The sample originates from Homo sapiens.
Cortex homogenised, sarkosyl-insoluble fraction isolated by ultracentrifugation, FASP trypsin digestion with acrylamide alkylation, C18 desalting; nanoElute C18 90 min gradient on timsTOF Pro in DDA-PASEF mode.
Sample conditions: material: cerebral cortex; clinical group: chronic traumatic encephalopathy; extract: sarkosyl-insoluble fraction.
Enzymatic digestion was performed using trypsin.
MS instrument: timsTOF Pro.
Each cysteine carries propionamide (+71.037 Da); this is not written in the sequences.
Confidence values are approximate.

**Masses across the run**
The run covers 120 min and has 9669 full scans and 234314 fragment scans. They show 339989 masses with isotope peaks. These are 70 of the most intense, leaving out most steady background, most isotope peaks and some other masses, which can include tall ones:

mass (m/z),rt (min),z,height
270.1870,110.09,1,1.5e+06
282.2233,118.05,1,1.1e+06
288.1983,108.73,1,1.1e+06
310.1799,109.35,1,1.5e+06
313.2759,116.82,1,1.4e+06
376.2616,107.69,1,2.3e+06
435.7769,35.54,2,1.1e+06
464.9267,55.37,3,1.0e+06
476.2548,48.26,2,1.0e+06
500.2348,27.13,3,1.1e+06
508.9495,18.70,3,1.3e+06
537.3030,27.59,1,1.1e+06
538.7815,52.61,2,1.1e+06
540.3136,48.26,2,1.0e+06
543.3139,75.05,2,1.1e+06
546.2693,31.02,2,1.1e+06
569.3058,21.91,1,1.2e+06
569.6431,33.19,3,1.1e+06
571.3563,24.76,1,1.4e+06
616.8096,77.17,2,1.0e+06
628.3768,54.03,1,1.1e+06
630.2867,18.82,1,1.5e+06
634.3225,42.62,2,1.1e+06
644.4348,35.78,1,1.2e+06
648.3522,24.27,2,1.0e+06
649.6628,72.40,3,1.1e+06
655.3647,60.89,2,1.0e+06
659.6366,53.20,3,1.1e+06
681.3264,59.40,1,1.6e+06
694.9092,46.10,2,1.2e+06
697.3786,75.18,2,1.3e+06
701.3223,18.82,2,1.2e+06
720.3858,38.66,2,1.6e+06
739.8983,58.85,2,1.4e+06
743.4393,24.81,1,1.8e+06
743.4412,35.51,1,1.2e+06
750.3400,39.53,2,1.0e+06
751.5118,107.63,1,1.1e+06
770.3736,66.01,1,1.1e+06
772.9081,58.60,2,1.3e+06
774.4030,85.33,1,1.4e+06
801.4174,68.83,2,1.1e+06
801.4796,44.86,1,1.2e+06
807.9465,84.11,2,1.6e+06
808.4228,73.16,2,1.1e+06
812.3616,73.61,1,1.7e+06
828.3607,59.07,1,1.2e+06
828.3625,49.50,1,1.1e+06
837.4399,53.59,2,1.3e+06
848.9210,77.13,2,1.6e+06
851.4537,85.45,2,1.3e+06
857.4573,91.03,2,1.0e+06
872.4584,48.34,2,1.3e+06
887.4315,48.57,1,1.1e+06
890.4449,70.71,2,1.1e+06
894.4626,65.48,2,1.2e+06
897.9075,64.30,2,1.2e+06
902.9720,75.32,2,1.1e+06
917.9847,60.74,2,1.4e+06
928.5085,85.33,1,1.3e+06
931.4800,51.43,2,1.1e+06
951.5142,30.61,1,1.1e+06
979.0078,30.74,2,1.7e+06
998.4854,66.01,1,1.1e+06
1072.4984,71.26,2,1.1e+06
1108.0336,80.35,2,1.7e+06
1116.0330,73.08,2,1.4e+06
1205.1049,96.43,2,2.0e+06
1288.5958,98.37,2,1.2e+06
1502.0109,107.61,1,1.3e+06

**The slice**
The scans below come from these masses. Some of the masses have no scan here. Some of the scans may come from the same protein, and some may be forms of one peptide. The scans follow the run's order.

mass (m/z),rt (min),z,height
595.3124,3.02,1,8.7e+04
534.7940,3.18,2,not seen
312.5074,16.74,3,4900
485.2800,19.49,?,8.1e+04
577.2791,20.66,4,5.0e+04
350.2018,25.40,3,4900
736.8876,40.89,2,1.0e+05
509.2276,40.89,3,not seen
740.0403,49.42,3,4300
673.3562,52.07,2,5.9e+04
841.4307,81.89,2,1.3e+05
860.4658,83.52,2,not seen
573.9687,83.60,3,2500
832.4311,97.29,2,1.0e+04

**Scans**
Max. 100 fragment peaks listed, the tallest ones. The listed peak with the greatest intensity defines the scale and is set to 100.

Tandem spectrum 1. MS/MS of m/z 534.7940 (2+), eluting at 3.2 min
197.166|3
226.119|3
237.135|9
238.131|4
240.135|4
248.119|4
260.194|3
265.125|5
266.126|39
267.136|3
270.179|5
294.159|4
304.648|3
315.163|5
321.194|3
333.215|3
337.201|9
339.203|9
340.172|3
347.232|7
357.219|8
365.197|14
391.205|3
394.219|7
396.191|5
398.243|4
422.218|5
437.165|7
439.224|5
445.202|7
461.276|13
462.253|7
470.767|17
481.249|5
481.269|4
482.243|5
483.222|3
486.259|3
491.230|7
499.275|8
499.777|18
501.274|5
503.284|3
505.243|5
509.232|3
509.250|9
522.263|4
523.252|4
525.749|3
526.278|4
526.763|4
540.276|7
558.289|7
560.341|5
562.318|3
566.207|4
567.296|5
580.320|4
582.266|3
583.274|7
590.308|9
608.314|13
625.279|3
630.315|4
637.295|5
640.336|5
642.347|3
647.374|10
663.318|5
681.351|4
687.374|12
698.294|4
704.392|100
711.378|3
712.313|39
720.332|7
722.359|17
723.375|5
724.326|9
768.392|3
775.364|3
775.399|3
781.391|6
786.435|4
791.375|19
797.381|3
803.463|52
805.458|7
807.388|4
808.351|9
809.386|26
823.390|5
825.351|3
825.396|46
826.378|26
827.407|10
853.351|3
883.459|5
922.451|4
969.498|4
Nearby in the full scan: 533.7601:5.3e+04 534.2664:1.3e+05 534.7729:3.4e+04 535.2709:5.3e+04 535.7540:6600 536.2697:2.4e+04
Ranked matches:
* AGHVGSVNSIK, 99%
Ions assigned: HV internal (237.135), a3 (238.131), y2 (260.194), b3 (266.126), GHV internal (294.159), a4 (337.201), y3 (347.232), b4 (365.197), a5 (394.219), b9-H2O++ (396.191), b5 (422.218), y4 (461.276), y9-NH3++ (462.253), y9++ (470.767), a6 (481.249), b6-H2O (491.230), y10++ (499.275), b6 (509.250), p-NH3++ (526.278), y5 (560.341), a7 (580.320), b7-H2O (590.308), b7 (608.314), y6 (647.374), y7-NH3 (687.374), y7 (704.392), b8 (722.359), y8-NH3 (786.435), b9-H2O (791.375), y8 (803.463), b9 (809.386)

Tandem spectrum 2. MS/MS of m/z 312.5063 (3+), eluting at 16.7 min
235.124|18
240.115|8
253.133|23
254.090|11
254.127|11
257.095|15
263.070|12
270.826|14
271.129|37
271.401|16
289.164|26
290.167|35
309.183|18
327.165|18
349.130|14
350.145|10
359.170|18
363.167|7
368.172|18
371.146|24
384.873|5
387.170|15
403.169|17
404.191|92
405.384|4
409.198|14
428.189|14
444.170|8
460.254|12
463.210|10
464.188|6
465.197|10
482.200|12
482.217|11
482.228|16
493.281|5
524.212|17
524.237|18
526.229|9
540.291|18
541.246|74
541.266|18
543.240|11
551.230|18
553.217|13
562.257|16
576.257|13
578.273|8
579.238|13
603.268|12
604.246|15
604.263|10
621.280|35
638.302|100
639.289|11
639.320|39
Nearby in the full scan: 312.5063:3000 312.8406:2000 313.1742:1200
Ranked matches:
* IALPHDNR, 95%
Ions assigned: y4++ (271.129), y2 (289.164), PHD internal (350.145), y3-NH3 (387.170), y3 (404.191), PHDN internal (464.188), y4 (541.246), y5-NH3 (621.280), y5 (638.302)

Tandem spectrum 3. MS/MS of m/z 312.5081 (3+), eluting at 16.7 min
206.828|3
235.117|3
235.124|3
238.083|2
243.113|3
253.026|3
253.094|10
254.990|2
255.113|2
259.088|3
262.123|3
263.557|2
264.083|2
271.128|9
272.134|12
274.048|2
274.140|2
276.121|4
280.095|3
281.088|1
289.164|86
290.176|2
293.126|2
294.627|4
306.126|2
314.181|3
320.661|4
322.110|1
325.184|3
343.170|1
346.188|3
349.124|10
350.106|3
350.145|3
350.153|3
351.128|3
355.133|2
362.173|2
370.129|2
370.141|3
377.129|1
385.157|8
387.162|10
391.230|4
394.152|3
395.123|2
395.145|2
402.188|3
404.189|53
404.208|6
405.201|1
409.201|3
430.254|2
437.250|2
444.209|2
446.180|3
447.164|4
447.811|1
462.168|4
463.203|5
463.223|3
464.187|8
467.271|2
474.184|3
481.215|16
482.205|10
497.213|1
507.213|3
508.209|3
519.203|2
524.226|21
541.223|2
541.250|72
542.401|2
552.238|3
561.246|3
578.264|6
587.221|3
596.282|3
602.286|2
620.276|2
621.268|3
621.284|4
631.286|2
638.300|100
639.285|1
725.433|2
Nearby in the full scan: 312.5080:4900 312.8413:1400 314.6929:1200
The same precursor as scan 2 and at about the same time. Recurring here: scan 2's y2, y3, y4, y4++ and y5.
Ranked matches:
* IALPHDNR, 95%
Ions assigned: HD internal (253.094), y4-H2O++ (262.123), y4++ (271.128), y2-NH3 (272.134), y2 (289.164), PHD internal (350.145), y3-NH3 (387.162), y3 (404.189), PHDN internal (464.187), y4-NH3 (524.226), y4 (541.250), y5-NH3 (621.268), y5 (638.300)

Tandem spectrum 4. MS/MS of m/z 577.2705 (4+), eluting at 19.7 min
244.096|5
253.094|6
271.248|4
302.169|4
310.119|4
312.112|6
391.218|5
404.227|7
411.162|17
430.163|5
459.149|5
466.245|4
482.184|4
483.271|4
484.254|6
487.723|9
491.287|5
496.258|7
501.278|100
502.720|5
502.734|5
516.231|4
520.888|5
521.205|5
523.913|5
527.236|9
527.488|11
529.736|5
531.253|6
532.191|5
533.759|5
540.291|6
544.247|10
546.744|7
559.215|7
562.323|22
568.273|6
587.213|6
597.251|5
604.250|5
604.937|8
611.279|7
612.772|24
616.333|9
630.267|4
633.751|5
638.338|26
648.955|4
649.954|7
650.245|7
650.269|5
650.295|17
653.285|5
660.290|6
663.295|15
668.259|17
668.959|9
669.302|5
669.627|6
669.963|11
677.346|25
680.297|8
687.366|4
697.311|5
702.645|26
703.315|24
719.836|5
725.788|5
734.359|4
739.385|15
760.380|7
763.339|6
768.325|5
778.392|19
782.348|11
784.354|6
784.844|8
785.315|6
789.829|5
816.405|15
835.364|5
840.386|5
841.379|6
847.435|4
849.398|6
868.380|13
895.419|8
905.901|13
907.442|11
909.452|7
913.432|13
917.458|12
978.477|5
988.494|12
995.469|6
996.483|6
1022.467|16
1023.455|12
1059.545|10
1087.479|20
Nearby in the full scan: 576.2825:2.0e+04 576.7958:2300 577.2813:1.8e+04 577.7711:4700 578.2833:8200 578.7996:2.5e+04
Ranked matches:
* SLTGHDQELTHCCTHPTQR, 99%
Ions assigned: b3 (302.169), y3 (404.227), TGHD internal (411.162), y4-H2O (483.271), y4-NH3 (484.254), b5 (496.258), y4 (501.278), y17++++ (527.236), y17++++ 13C (527.488), y8++ (544.247), b6 (611.279), y9++ (612.772), y5 (638.338), y15+++ (649.954), y10++ (663.295), y16+++ (668.959), b12++ (697.311), y17+++ (702.645), y11++ (719.836), y6 (739.385), y12++ (784.354), a8 (840.386), b8 (868.380), y7-H2O (895.419), y14++ (905.901), y7 (913.432), y8 (1087.479)

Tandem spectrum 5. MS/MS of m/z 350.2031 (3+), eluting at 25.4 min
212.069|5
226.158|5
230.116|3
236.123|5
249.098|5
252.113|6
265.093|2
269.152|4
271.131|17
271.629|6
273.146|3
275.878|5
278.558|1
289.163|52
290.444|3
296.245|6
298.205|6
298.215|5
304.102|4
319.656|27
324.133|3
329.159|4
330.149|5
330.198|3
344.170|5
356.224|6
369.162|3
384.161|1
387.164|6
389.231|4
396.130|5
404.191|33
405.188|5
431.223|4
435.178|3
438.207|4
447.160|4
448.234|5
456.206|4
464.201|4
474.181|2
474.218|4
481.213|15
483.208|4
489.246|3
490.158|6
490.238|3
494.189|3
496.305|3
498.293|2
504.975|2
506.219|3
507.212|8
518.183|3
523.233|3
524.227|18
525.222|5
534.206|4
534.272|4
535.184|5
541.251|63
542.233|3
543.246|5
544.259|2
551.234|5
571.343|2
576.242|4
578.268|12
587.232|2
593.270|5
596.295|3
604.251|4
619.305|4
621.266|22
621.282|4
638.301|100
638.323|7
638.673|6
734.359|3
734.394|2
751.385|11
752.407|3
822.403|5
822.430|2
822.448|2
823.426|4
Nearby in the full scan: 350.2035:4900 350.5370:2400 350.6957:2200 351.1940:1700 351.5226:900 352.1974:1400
Against scan 3, the neutral mass is about 113.08 Da heavier. The peaks in common include that scan's y2, y3, y4, y4++ and y5.
Ranked matches:
* IIALPHDNR, 99%
Ions assigned: y4++ (271.131), y2 (289.163), b3 (298.215), y5++ (319.656), y3-NH3 (387.164), y3 (404.191), y4-H2O (523.233), y4-NH3 (524.227), y4 (541.251), y5-NH3 (621.266), y5 (638.301), y6-NH3 (734.359), y6 (751.385), y7 (822.430)

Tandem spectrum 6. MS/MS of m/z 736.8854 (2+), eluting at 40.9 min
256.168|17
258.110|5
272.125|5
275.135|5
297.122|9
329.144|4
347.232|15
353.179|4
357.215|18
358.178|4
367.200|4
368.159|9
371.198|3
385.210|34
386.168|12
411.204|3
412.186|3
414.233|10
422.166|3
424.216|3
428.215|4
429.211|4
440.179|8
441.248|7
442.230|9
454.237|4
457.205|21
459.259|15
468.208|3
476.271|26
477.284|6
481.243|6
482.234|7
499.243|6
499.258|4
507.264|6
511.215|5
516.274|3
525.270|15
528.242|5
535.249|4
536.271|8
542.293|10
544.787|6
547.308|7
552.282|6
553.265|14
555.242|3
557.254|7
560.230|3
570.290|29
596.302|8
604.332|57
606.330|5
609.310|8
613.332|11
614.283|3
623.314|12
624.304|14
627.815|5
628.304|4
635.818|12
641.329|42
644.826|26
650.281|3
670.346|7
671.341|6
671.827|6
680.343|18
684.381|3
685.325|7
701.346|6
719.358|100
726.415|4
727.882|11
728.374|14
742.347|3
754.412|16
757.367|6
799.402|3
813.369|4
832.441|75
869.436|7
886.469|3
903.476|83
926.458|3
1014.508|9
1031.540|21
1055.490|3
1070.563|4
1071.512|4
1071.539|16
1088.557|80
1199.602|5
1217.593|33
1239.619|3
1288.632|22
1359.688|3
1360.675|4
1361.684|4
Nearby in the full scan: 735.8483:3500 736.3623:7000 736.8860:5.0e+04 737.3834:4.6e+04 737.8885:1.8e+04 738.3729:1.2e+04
Ranked matches:
* LAAEGQAIDGAELSK, 99%
Ions assigned: b3 (256.168), AEG internal (258.110), AAE internal (272.125), AAEG internal (329.144), y3 (347.232), a4 (357.215), b4-H2O (367.200), b4 (385.210), AEGQ internal (386.168), a5 (414.233), b5-H2O (424.216), QAID internal (428.215), b5 (442.230), y4 (476.271), y10-H2O++ (507.264), y10++ (516.274), y11-NH3++ (536.271), a6 (542.293), y11++ (544.787), y5 (547.308), b6-H2O (552.282), b6-NH3 (553.265), b6 (570.290), y6 (604.332), y12++ (609.310), a7 (613.332), b7-H2O (623.314), b7-NH3 (624.304), y13-H2O++ (635.818), b7 (641.329), y13++ (644.826), y14-H2O++ (671.341), y14-NH3++ (671.827), y14++ (680.343), y7-H2O (701.346), y7 (719.358), a8 (726.415), p-H2O++ (727.882), p-NH3++ (728.374), b8 (754.412), y8 (832.441), b9 (869.436), y9-NH3 (886.469), y9 (903.476), b10 (926.458), y10-NH3 (1014.508), y10 (1031.540), y11-H2O (1070.563), y11-NH3 (1071.539), y11 (1088.557), y12-H2O (1199.602), y12 (1217.593), b13 (1239.619), y13 (1288.632), y14 (1359.688)

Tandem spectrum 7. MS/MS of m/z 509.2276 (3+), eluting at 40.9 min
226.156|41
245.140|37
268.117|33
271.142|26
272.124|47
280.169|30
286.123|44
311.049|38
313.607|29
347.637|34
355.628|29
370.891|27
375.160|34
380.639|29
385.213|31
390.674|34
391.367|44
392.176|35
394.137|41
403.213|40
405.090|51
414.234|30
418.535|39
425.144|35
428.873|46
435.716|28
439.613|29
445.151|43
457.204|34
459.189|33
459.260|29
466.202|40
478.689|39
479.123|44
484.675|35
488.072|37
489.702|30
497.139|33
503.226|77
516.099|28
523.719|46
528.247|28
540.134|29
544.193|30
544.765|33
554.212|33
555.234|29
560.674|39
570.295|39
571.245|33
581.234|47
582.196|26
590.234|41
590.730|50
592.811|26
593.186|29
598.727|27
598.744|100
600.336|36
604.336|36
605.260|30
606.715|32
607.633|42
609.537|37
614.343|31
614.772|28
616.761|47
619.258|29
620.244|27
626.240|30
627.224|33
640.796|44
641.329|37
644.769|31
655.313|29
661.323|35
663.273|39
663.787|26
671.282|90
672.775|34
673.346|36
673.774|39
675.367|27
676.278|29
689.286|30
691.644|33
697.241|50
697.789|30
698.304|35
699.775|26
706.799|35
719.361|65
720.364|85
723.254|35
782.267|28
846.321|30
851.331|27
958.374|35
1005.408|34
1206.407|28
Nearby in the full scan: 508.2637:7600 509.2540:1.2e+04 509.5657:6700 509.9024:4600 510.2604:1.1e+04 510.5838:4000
Ranked matches:
* LAAEGQAIDGAELSK and an iron(III) ion in place of three protons (+52.911 Da), position not fixed by the fragments, 35%
* anything else, 65%
Ions assigned: b4 (385.213), p-H2O+++ (503.226), b6 (570.295), y11++ (571.245), y6 (604.336), b7 (641.329), y13++ (671.282), y14-H2O++ (697.789), y14++ (706.799)

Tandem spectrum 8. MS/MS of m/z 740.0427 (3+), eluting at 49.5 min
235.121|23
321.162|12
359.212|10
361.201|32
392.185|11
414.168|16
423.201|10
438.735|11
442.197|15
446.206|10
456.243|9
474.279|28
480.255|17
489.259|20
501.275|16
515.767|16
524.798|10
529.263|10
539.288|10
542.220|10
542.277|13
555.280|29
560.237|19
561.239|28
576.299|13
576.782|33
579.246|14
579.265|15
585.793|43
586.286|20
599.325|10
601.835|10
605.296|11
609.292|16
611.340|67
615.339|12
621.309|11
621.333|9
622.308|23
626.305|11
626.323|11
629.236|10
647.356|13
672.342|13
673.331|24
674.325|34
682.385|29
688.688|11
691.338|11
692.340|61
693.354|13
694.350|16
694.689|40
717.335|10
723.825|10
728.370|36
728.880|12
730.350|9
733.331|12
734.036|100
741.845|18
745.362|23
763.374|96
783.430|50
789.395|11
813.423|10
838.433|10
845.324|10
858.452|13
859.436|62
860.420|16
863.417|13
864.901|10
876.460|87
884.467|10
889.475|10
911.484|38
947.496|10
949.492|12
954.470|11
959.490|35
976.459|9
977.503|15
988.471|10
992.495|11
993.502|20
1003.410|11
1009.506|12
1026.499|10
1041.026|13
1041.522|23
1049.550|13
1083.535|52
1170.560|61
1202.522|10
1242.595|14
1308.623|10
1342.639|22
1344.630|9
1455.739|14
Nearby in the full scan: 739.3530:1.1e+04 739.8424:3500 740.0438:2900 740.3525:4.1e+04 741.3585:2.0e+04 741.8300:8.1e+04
Ranked matches:
* HPSEQLALTASGDQTAHIWR, 99%
Ions assigned: b2 (235.121), y2 (361.201), b8++ (438.735), PSEQ internal (442.197), y7++ (456.243), y3 (474.279), b9-H2O++ (480.255), b9++ (489.259), b10-H2O++ (515.767), y9++ (542.277), PSEQL internal (555.280), b5-H2O (561.239), y10-H2O++ (576.782), b5 (579.246), y10++ (585.793), y4 (611.340), y11++ (621.309), b6-H2O (674.325), y5 (682.385), b6 (692.340), y19+++ (694.350), y13++ (728.370), p-H2O+++ (734.036), b7-H2O (745.362), b7 (763.374), y6 (783.430), b8-H2O (858.452), b8-NH3 (859.436), b8 (876.460), y16++ (884.467), y7 (911.484), b9-H2O (959.490), b9 (977.503), y18++ (992.495), y8 (1026.499), y19++ (1041.026), y19++ 13C (1041.522), y9 (1083.535), y10 (1170.560), y12 (1342.639), y13 (1455.739)

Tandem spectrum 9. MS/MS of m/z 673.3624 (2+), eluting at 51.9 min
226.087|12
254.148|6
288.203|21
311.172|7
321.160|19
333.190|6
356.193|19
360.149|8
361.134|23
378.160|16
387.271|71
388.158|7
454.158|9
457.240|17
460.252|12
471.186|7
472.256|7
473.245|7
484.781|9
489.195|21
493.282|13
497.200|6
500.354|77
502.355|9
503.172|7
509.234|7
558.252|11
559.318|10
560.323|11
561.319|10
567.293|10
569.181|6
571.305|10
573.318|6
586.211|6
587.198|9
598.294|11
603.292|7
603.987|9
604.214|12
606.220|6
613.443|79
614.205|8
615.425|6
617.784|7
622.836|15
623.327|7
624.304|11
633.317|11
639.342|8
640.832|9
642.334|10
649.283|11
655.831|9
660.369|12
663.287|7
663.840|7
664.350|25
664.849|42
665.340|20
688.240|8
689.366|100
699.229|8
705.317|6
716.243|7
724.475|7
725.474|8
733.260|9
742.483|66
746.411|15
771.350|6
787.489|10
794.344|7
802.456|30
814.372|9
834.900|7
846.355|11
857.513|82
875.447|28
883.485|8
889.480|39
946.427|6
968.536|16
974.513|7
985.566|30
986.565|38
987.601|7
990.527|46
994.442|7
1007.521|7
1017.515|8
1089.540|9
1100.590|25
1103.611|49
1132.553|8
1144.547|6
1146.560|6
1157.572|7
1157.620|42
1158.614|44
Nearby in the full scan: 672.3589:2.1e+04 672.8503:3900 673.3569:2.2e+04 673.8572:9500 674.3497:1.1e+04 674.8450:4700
Ranked matches:
* NQLTSLPSAICK, 95%
Ions assigned: y2 (321.160), b3 (356.193), b4 (457.240), b6-H2O (639.342), p-H2O++ (664.350), p-NH3++ (664.849), y6 (689.366), y7 (802.456), y8 (889.480), y9 (990.527), y10 (1103.611)
Probably mixed in: TSGNQDEILVIR/2 at m/z 672.86, with y2 (288.203), b4 (360.149), y3 (387.271), y4 (500.354), y5 (613.443), y6 (742.483), y7 (857.513), y8 (985.566)

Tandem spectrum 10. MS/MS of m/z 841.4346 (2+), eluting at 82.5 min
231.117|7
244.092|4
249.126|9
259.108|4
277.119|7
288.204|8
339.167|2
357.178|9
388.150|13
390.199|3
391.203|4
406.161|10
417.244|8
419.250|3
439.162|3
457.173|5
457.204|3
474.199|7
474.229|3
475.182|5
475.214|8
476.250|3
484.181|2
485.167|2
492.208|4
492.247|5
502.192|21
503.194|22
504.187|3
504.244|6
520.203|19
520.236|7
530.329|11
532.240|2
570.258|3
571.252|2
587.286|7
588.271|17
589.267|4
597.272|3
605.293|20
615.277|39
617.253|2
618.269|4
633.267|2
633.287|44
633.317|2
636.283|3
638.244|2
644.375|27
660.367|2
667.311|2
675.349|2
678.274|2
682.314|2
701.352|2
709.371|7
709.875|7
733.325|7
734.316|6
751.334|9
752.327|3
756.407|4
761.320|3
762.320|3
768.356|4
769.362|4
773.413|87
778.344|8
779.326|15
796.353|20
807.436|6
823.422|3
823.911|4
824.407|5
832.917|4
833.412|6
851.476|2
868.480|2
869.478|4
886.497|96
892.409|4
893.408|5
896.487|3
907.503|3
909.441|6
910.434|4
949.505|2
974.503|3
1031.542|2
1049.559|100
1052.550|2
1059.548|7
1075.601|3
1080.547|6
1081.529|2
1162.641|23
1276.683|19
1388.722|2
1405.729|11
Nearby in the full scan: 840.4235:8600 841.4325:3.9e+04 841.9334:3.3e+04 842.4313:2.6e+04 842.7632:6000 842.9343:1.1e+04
Ranked matches:
* EFENLYIENLELR, 99%
Ions assigned: EN internal (244.092), a2 (249.126), b2-H2O (259.108), b2 (277.119), y2 (288.204), ENL-H2O internal (339.167), ENL internal (357.178), b3-H2O (388.150), b3 (406.161), y3 (417.244), a4 (492.208), b4-H2O (502.192), FENL internal (504.244), b4 (520.203), ENLY internal (520.236), y4 (530.329), a5 (605.293), b5-H2O (615.277), b5 (633.287), y5 (644.375), a6 (768.356), y6 (773.413), b6-H2O (778.344), b6-NH3 (779.326), b6 (796.353), p-NH3++ (832.917), p-NH3++ 13C (833.412), y7-H2O (868.480), y7-NH3 (869.478), y7 (886.497), b7-NH3 (892.409), b7-NH3 13C (893.408), b7 (909.441), y8-H2O (1031.542), y8 (1049.559), y9 (1162.641), y10 (1276.683), y11-NH3 (1388.722), y11 (1405.729)

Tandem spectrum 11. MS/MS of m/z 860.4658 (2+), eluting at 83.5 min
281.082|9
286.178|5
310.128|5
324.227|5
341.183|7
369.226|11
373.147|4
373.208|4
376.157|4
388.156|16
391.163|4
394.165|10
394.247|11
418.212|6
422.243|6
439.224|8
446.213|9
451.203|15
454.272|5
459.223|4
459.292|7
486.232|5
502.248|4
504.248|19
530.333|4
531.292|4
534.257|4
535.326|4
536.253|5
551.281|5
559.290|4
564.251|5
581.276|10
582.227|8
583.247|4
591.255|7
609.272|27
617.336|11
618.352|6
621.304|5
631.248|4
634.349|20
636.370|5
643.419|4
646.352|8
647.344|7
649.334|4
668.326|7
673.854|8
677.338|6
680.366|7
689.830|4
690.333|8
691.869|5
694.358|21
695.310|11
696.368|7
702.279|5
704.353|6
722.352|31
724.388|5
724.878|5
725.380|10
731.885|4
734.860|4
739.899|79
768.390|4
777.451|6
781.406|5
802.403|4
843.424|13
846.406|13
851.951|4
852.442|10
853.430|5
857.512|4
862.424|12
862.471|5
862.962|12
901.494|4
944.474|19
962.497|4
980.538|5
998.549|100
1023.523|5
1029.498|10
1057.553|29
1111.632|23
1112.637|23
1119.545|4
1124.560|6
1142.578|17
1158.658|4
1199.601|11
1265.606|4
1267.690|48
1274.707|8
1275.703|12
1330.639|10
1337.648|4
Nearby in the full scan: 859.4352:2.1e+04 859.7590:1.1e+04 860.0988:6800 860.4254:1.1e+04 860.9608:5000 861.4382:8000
Ranked matches:
* TGLCYLPEELAALQK, 90%
Ions assigned: a4 (418.212), b4 (446.213), LCY internal (451.203), y4 (459.292), y5 (530.333), a5 (581.276), b5-H2O (591.255), b5 (609.272), y6 (643.419), a6 (694.358), b6-H2O (704.353), b6 (722.352), y12++ (724.878), y13++ (781.406), p-NH3++ (851.951), y8 (901.494), y9-H2O (980.538), y9 (998.549), y10 (1111.632), y10 13C (1112.637), y11 (1274.707), y11 13C (1275.703)
Probably mixed in: ELPNPLLTYQLYEK/2 at m/z 860.96, with b5 (551.281), y5 (680.366), b7 (777.451), y6 (843.424), y7 (944.474), y8 (1057.553), y10 (1267.690)

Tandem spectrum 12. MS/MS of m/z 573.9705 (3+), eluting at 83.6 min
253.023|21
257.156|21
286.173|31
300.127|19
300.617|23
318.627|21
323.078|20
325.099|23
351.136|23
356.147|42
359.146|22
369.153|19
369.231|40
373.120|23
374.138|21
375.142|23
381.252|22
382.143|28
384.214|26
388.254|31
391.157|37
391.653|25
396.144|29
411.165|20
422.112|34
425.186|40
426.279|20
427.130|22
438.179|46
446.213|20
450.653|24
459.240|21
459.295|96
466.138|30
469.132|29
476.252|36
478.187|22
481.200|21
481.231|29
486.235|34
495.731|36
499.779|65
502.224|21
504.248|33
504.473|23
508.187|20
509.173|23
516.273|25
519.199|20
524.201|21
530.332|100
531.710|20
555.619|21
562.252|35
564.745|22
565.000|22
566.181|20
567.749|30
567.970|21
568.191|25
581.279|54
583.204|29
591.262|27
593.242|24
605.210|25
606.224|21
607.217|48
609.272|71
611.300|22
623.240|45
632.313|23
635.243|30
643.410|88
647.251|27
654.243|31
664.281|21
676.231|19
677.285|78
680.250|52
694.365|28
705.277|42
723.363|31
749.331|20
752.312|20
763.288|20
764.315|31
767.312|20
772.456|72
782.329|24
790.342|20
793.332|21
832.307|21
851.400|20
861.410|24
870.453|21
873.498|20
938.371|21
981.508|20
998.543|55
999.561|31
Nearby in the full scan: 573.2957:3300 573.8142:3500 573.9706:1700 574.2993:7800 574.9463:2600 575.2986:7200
Same neutral mass as scan 11, in a different charge state and at about the same time. Shared peaks include that scan's b4, b5, y4, y5, y6 and y9.
Ranked matches:
* TGLCYLPEELAALQK, 99%
Ions assigned: y5-NH3++ (257.156), PEE internal (356.147), y3 (388.254), b4 (446.213), y4 (459.295), y9++ (499.779), y5 (530.332), p-H2O+++ (567.970), a5 (581.279), b5-H2O (591.262), b5 (609.272), PEELAA internal (611.300), y6 (643.410), y7 (772.456), y9-NH3 (981.508), y9 (998.543)

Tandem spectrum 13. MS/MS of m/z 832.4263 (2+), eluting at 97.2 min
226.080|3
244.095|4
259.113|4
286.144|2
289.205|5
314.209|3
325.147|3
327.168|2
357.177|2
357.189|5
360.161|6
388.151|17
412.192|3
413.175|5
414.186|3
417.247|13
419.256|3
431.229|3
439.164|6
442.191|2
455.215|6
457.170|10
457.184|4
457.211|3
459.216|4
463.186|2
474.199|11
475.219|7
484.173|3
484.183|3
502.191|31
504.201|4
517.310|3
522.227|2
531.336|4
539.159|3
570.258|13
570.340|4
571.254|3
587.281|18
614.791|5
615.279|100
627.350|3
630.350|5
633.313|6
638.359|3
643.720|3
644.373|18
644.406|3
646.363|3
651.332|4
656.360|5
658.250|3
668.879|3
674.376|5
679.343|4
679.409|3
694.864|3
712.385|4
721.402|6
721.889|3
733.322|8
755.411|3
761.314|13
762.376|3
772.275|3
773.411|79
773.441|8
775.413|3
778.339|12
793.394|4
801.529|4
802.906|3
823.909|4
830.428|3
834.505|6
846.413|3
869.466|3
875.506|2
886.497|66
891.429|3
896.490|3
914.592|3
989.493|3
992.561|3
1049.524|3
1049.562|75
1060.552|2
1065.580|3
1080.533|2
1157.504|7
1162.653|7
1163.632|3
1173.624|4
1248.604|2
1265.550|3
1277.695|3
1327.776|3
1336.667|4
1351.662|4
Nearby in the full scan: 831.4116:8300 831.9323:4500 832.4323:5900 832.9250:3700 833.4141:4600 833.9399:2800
Relative to scan 10, the neutral mass is about 18.02 Da lighter. The peaks in common include scan 10's y3, y5, y6, y7, y8 and y9. Shifted by that mass: that scan's b3 to 388.151, b4 to 502.191, b5 to 615.279, b6 to 778.339, b7 to 891.429.
Ranked matches:
* [Glu->pyro-Glu]-EFENLYIENLELR, 75%
* anything else, 25%
Ions assigned: EN-H2O internal (226.080), EN internal (244.095), ENL internal (357.177), a3 (360.161), b3 (388.151), y3 (417.247), a4 (474.199), b4-H2O (484.183), b4 (502.191), a5 (587.281), b5 (615.279), y5-NH3 (627.350), y5 (644.373), y11-NH3++ (694.864), y6-H2O (755.411), b6-NH3 (761.314), y6 (773.411), b6 (778.339), p-NH3++ (823.909), y7-NH3 (869.466), y7 (886.497), b7 (891.429), y8 (1049.562), y9 (1162.653)

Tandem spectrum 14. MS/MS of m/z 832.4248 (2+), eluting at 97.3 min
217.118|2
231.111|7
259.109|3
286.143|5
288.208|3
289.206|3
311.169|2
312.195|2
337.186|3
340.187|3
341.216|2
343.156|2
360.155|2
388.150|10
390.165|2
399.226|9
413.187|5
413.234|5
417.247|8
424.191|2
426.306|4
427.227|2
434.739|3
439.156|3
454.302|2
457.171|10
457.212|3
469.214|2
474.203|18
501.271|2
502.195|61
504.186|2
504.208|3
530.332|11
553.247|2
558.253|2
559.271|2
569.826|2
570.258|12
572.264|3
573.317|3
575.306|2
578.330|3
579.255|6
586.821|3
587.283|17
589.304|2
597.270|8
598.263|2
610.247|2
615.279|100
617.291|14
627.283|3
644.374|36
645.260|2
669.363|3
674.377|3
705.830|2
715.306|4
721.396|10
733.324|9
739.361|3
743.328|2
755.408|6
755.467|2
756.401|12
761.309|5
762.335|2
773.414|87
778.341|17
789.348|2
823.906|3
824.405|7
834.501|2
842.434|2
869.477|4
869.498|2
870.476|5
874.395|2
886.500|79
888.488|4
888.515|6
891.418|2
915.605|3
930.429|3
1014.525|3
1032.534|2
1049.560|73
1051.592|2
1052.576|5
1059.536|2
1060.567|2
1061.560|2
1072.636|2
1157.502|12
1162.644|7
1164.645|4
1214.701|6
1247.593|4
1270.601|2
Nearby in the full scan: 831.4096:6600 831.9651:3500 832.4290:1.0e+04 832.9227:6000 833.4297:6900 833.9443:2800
Compared with scan 10, this peptide measures about 18.02 Da lighter. Recurring here: that scan's y2, y3, y4, y5, y6, y7, y8 and y9. Shifted by that mass: that scan's b3 to 388.150, b4 to 502.195, b5 to 615.279, b6 to 778.341, b7 to 891.418.
Ranked matches:
* [Glu->pyro-Glu]-EFENLYIENLELR, 75%
* anything else, 25%
Ions assigned: a2 (231.111), b2 (259.109), y2 (288.208), a3 (360.155), b3 (388.150), y3 (417.247), b4 (502.195), y4 (530.332), y9-NH3++ (573.317), a5 (587.283), b5-H2O (597.270), b5 (615.279), y5 (644.374), y6-H2O (755.408), y6-NH3 (756.401), b6-NH3 (761.309), y6 (773.414), b6 (778.341), p-NH3++ (823.906), y7-NH3 (869.477), b7-NH3 (874.395), y7 (886.500), b7 (891.418), y8-NH3 (1032.534), y8 (1049.560), y9 (1162.644), b10 (1247.593)

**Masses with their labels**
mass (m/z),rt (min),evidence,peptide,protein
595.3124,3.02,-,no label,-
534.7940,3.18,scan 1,AGHVGSVNSIK,WDR37
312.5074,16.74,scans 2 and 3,IALPHDNR,WDR37
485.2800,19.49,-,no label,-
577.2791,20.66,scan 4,SLTGHDQELTHCCTHPTQR,WDR37
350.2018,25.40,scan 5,IIALPHDNR,WDR37
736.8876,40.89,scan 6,LAAEGQAIDGAELSK,WDR37
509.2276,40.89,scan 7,LAAEGQAIDGAELSK with an iron(III) ion in place of three protons (+52.911 Da); the site is not settled (only a guess),"WDR37, if the peptide is right"
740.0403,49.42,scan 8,HPSEQLALTASGDQTAHIWR,WDR37
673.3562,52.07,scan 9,NQLTSLPSAICK,FLII
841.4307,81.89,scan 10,EFENLYIENLELR,WDR37
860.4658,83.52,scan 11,TGLCYLPEELAALQK,FLII
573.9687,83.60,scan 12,TGLCYLPEELAALQK,FLII
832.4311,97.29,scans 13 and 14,[Glu->pyro-Glu]-EFENLYIENLELR (uncertain),"WDR37, if the peptide is right"

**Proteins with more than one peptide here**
- Scans 1, 2, 3, 4, 5, 6, 8 and 10: 7 peptides of WD repeat-containing protein 37 (WDR37, Q9Y2I8). These scans cover residues 68-80, 90-104, 196-206, 208-227, 318-336 and 422-430 of its 494 residues. Scans 7, 13 and 14 may belong here too.
- Scans 9, 11 and 12: 2 peptides of Protein flightless-1 homolog (FLII, Q13045). These scans cover residues 43-57 and 279-290 of its 1269 residues.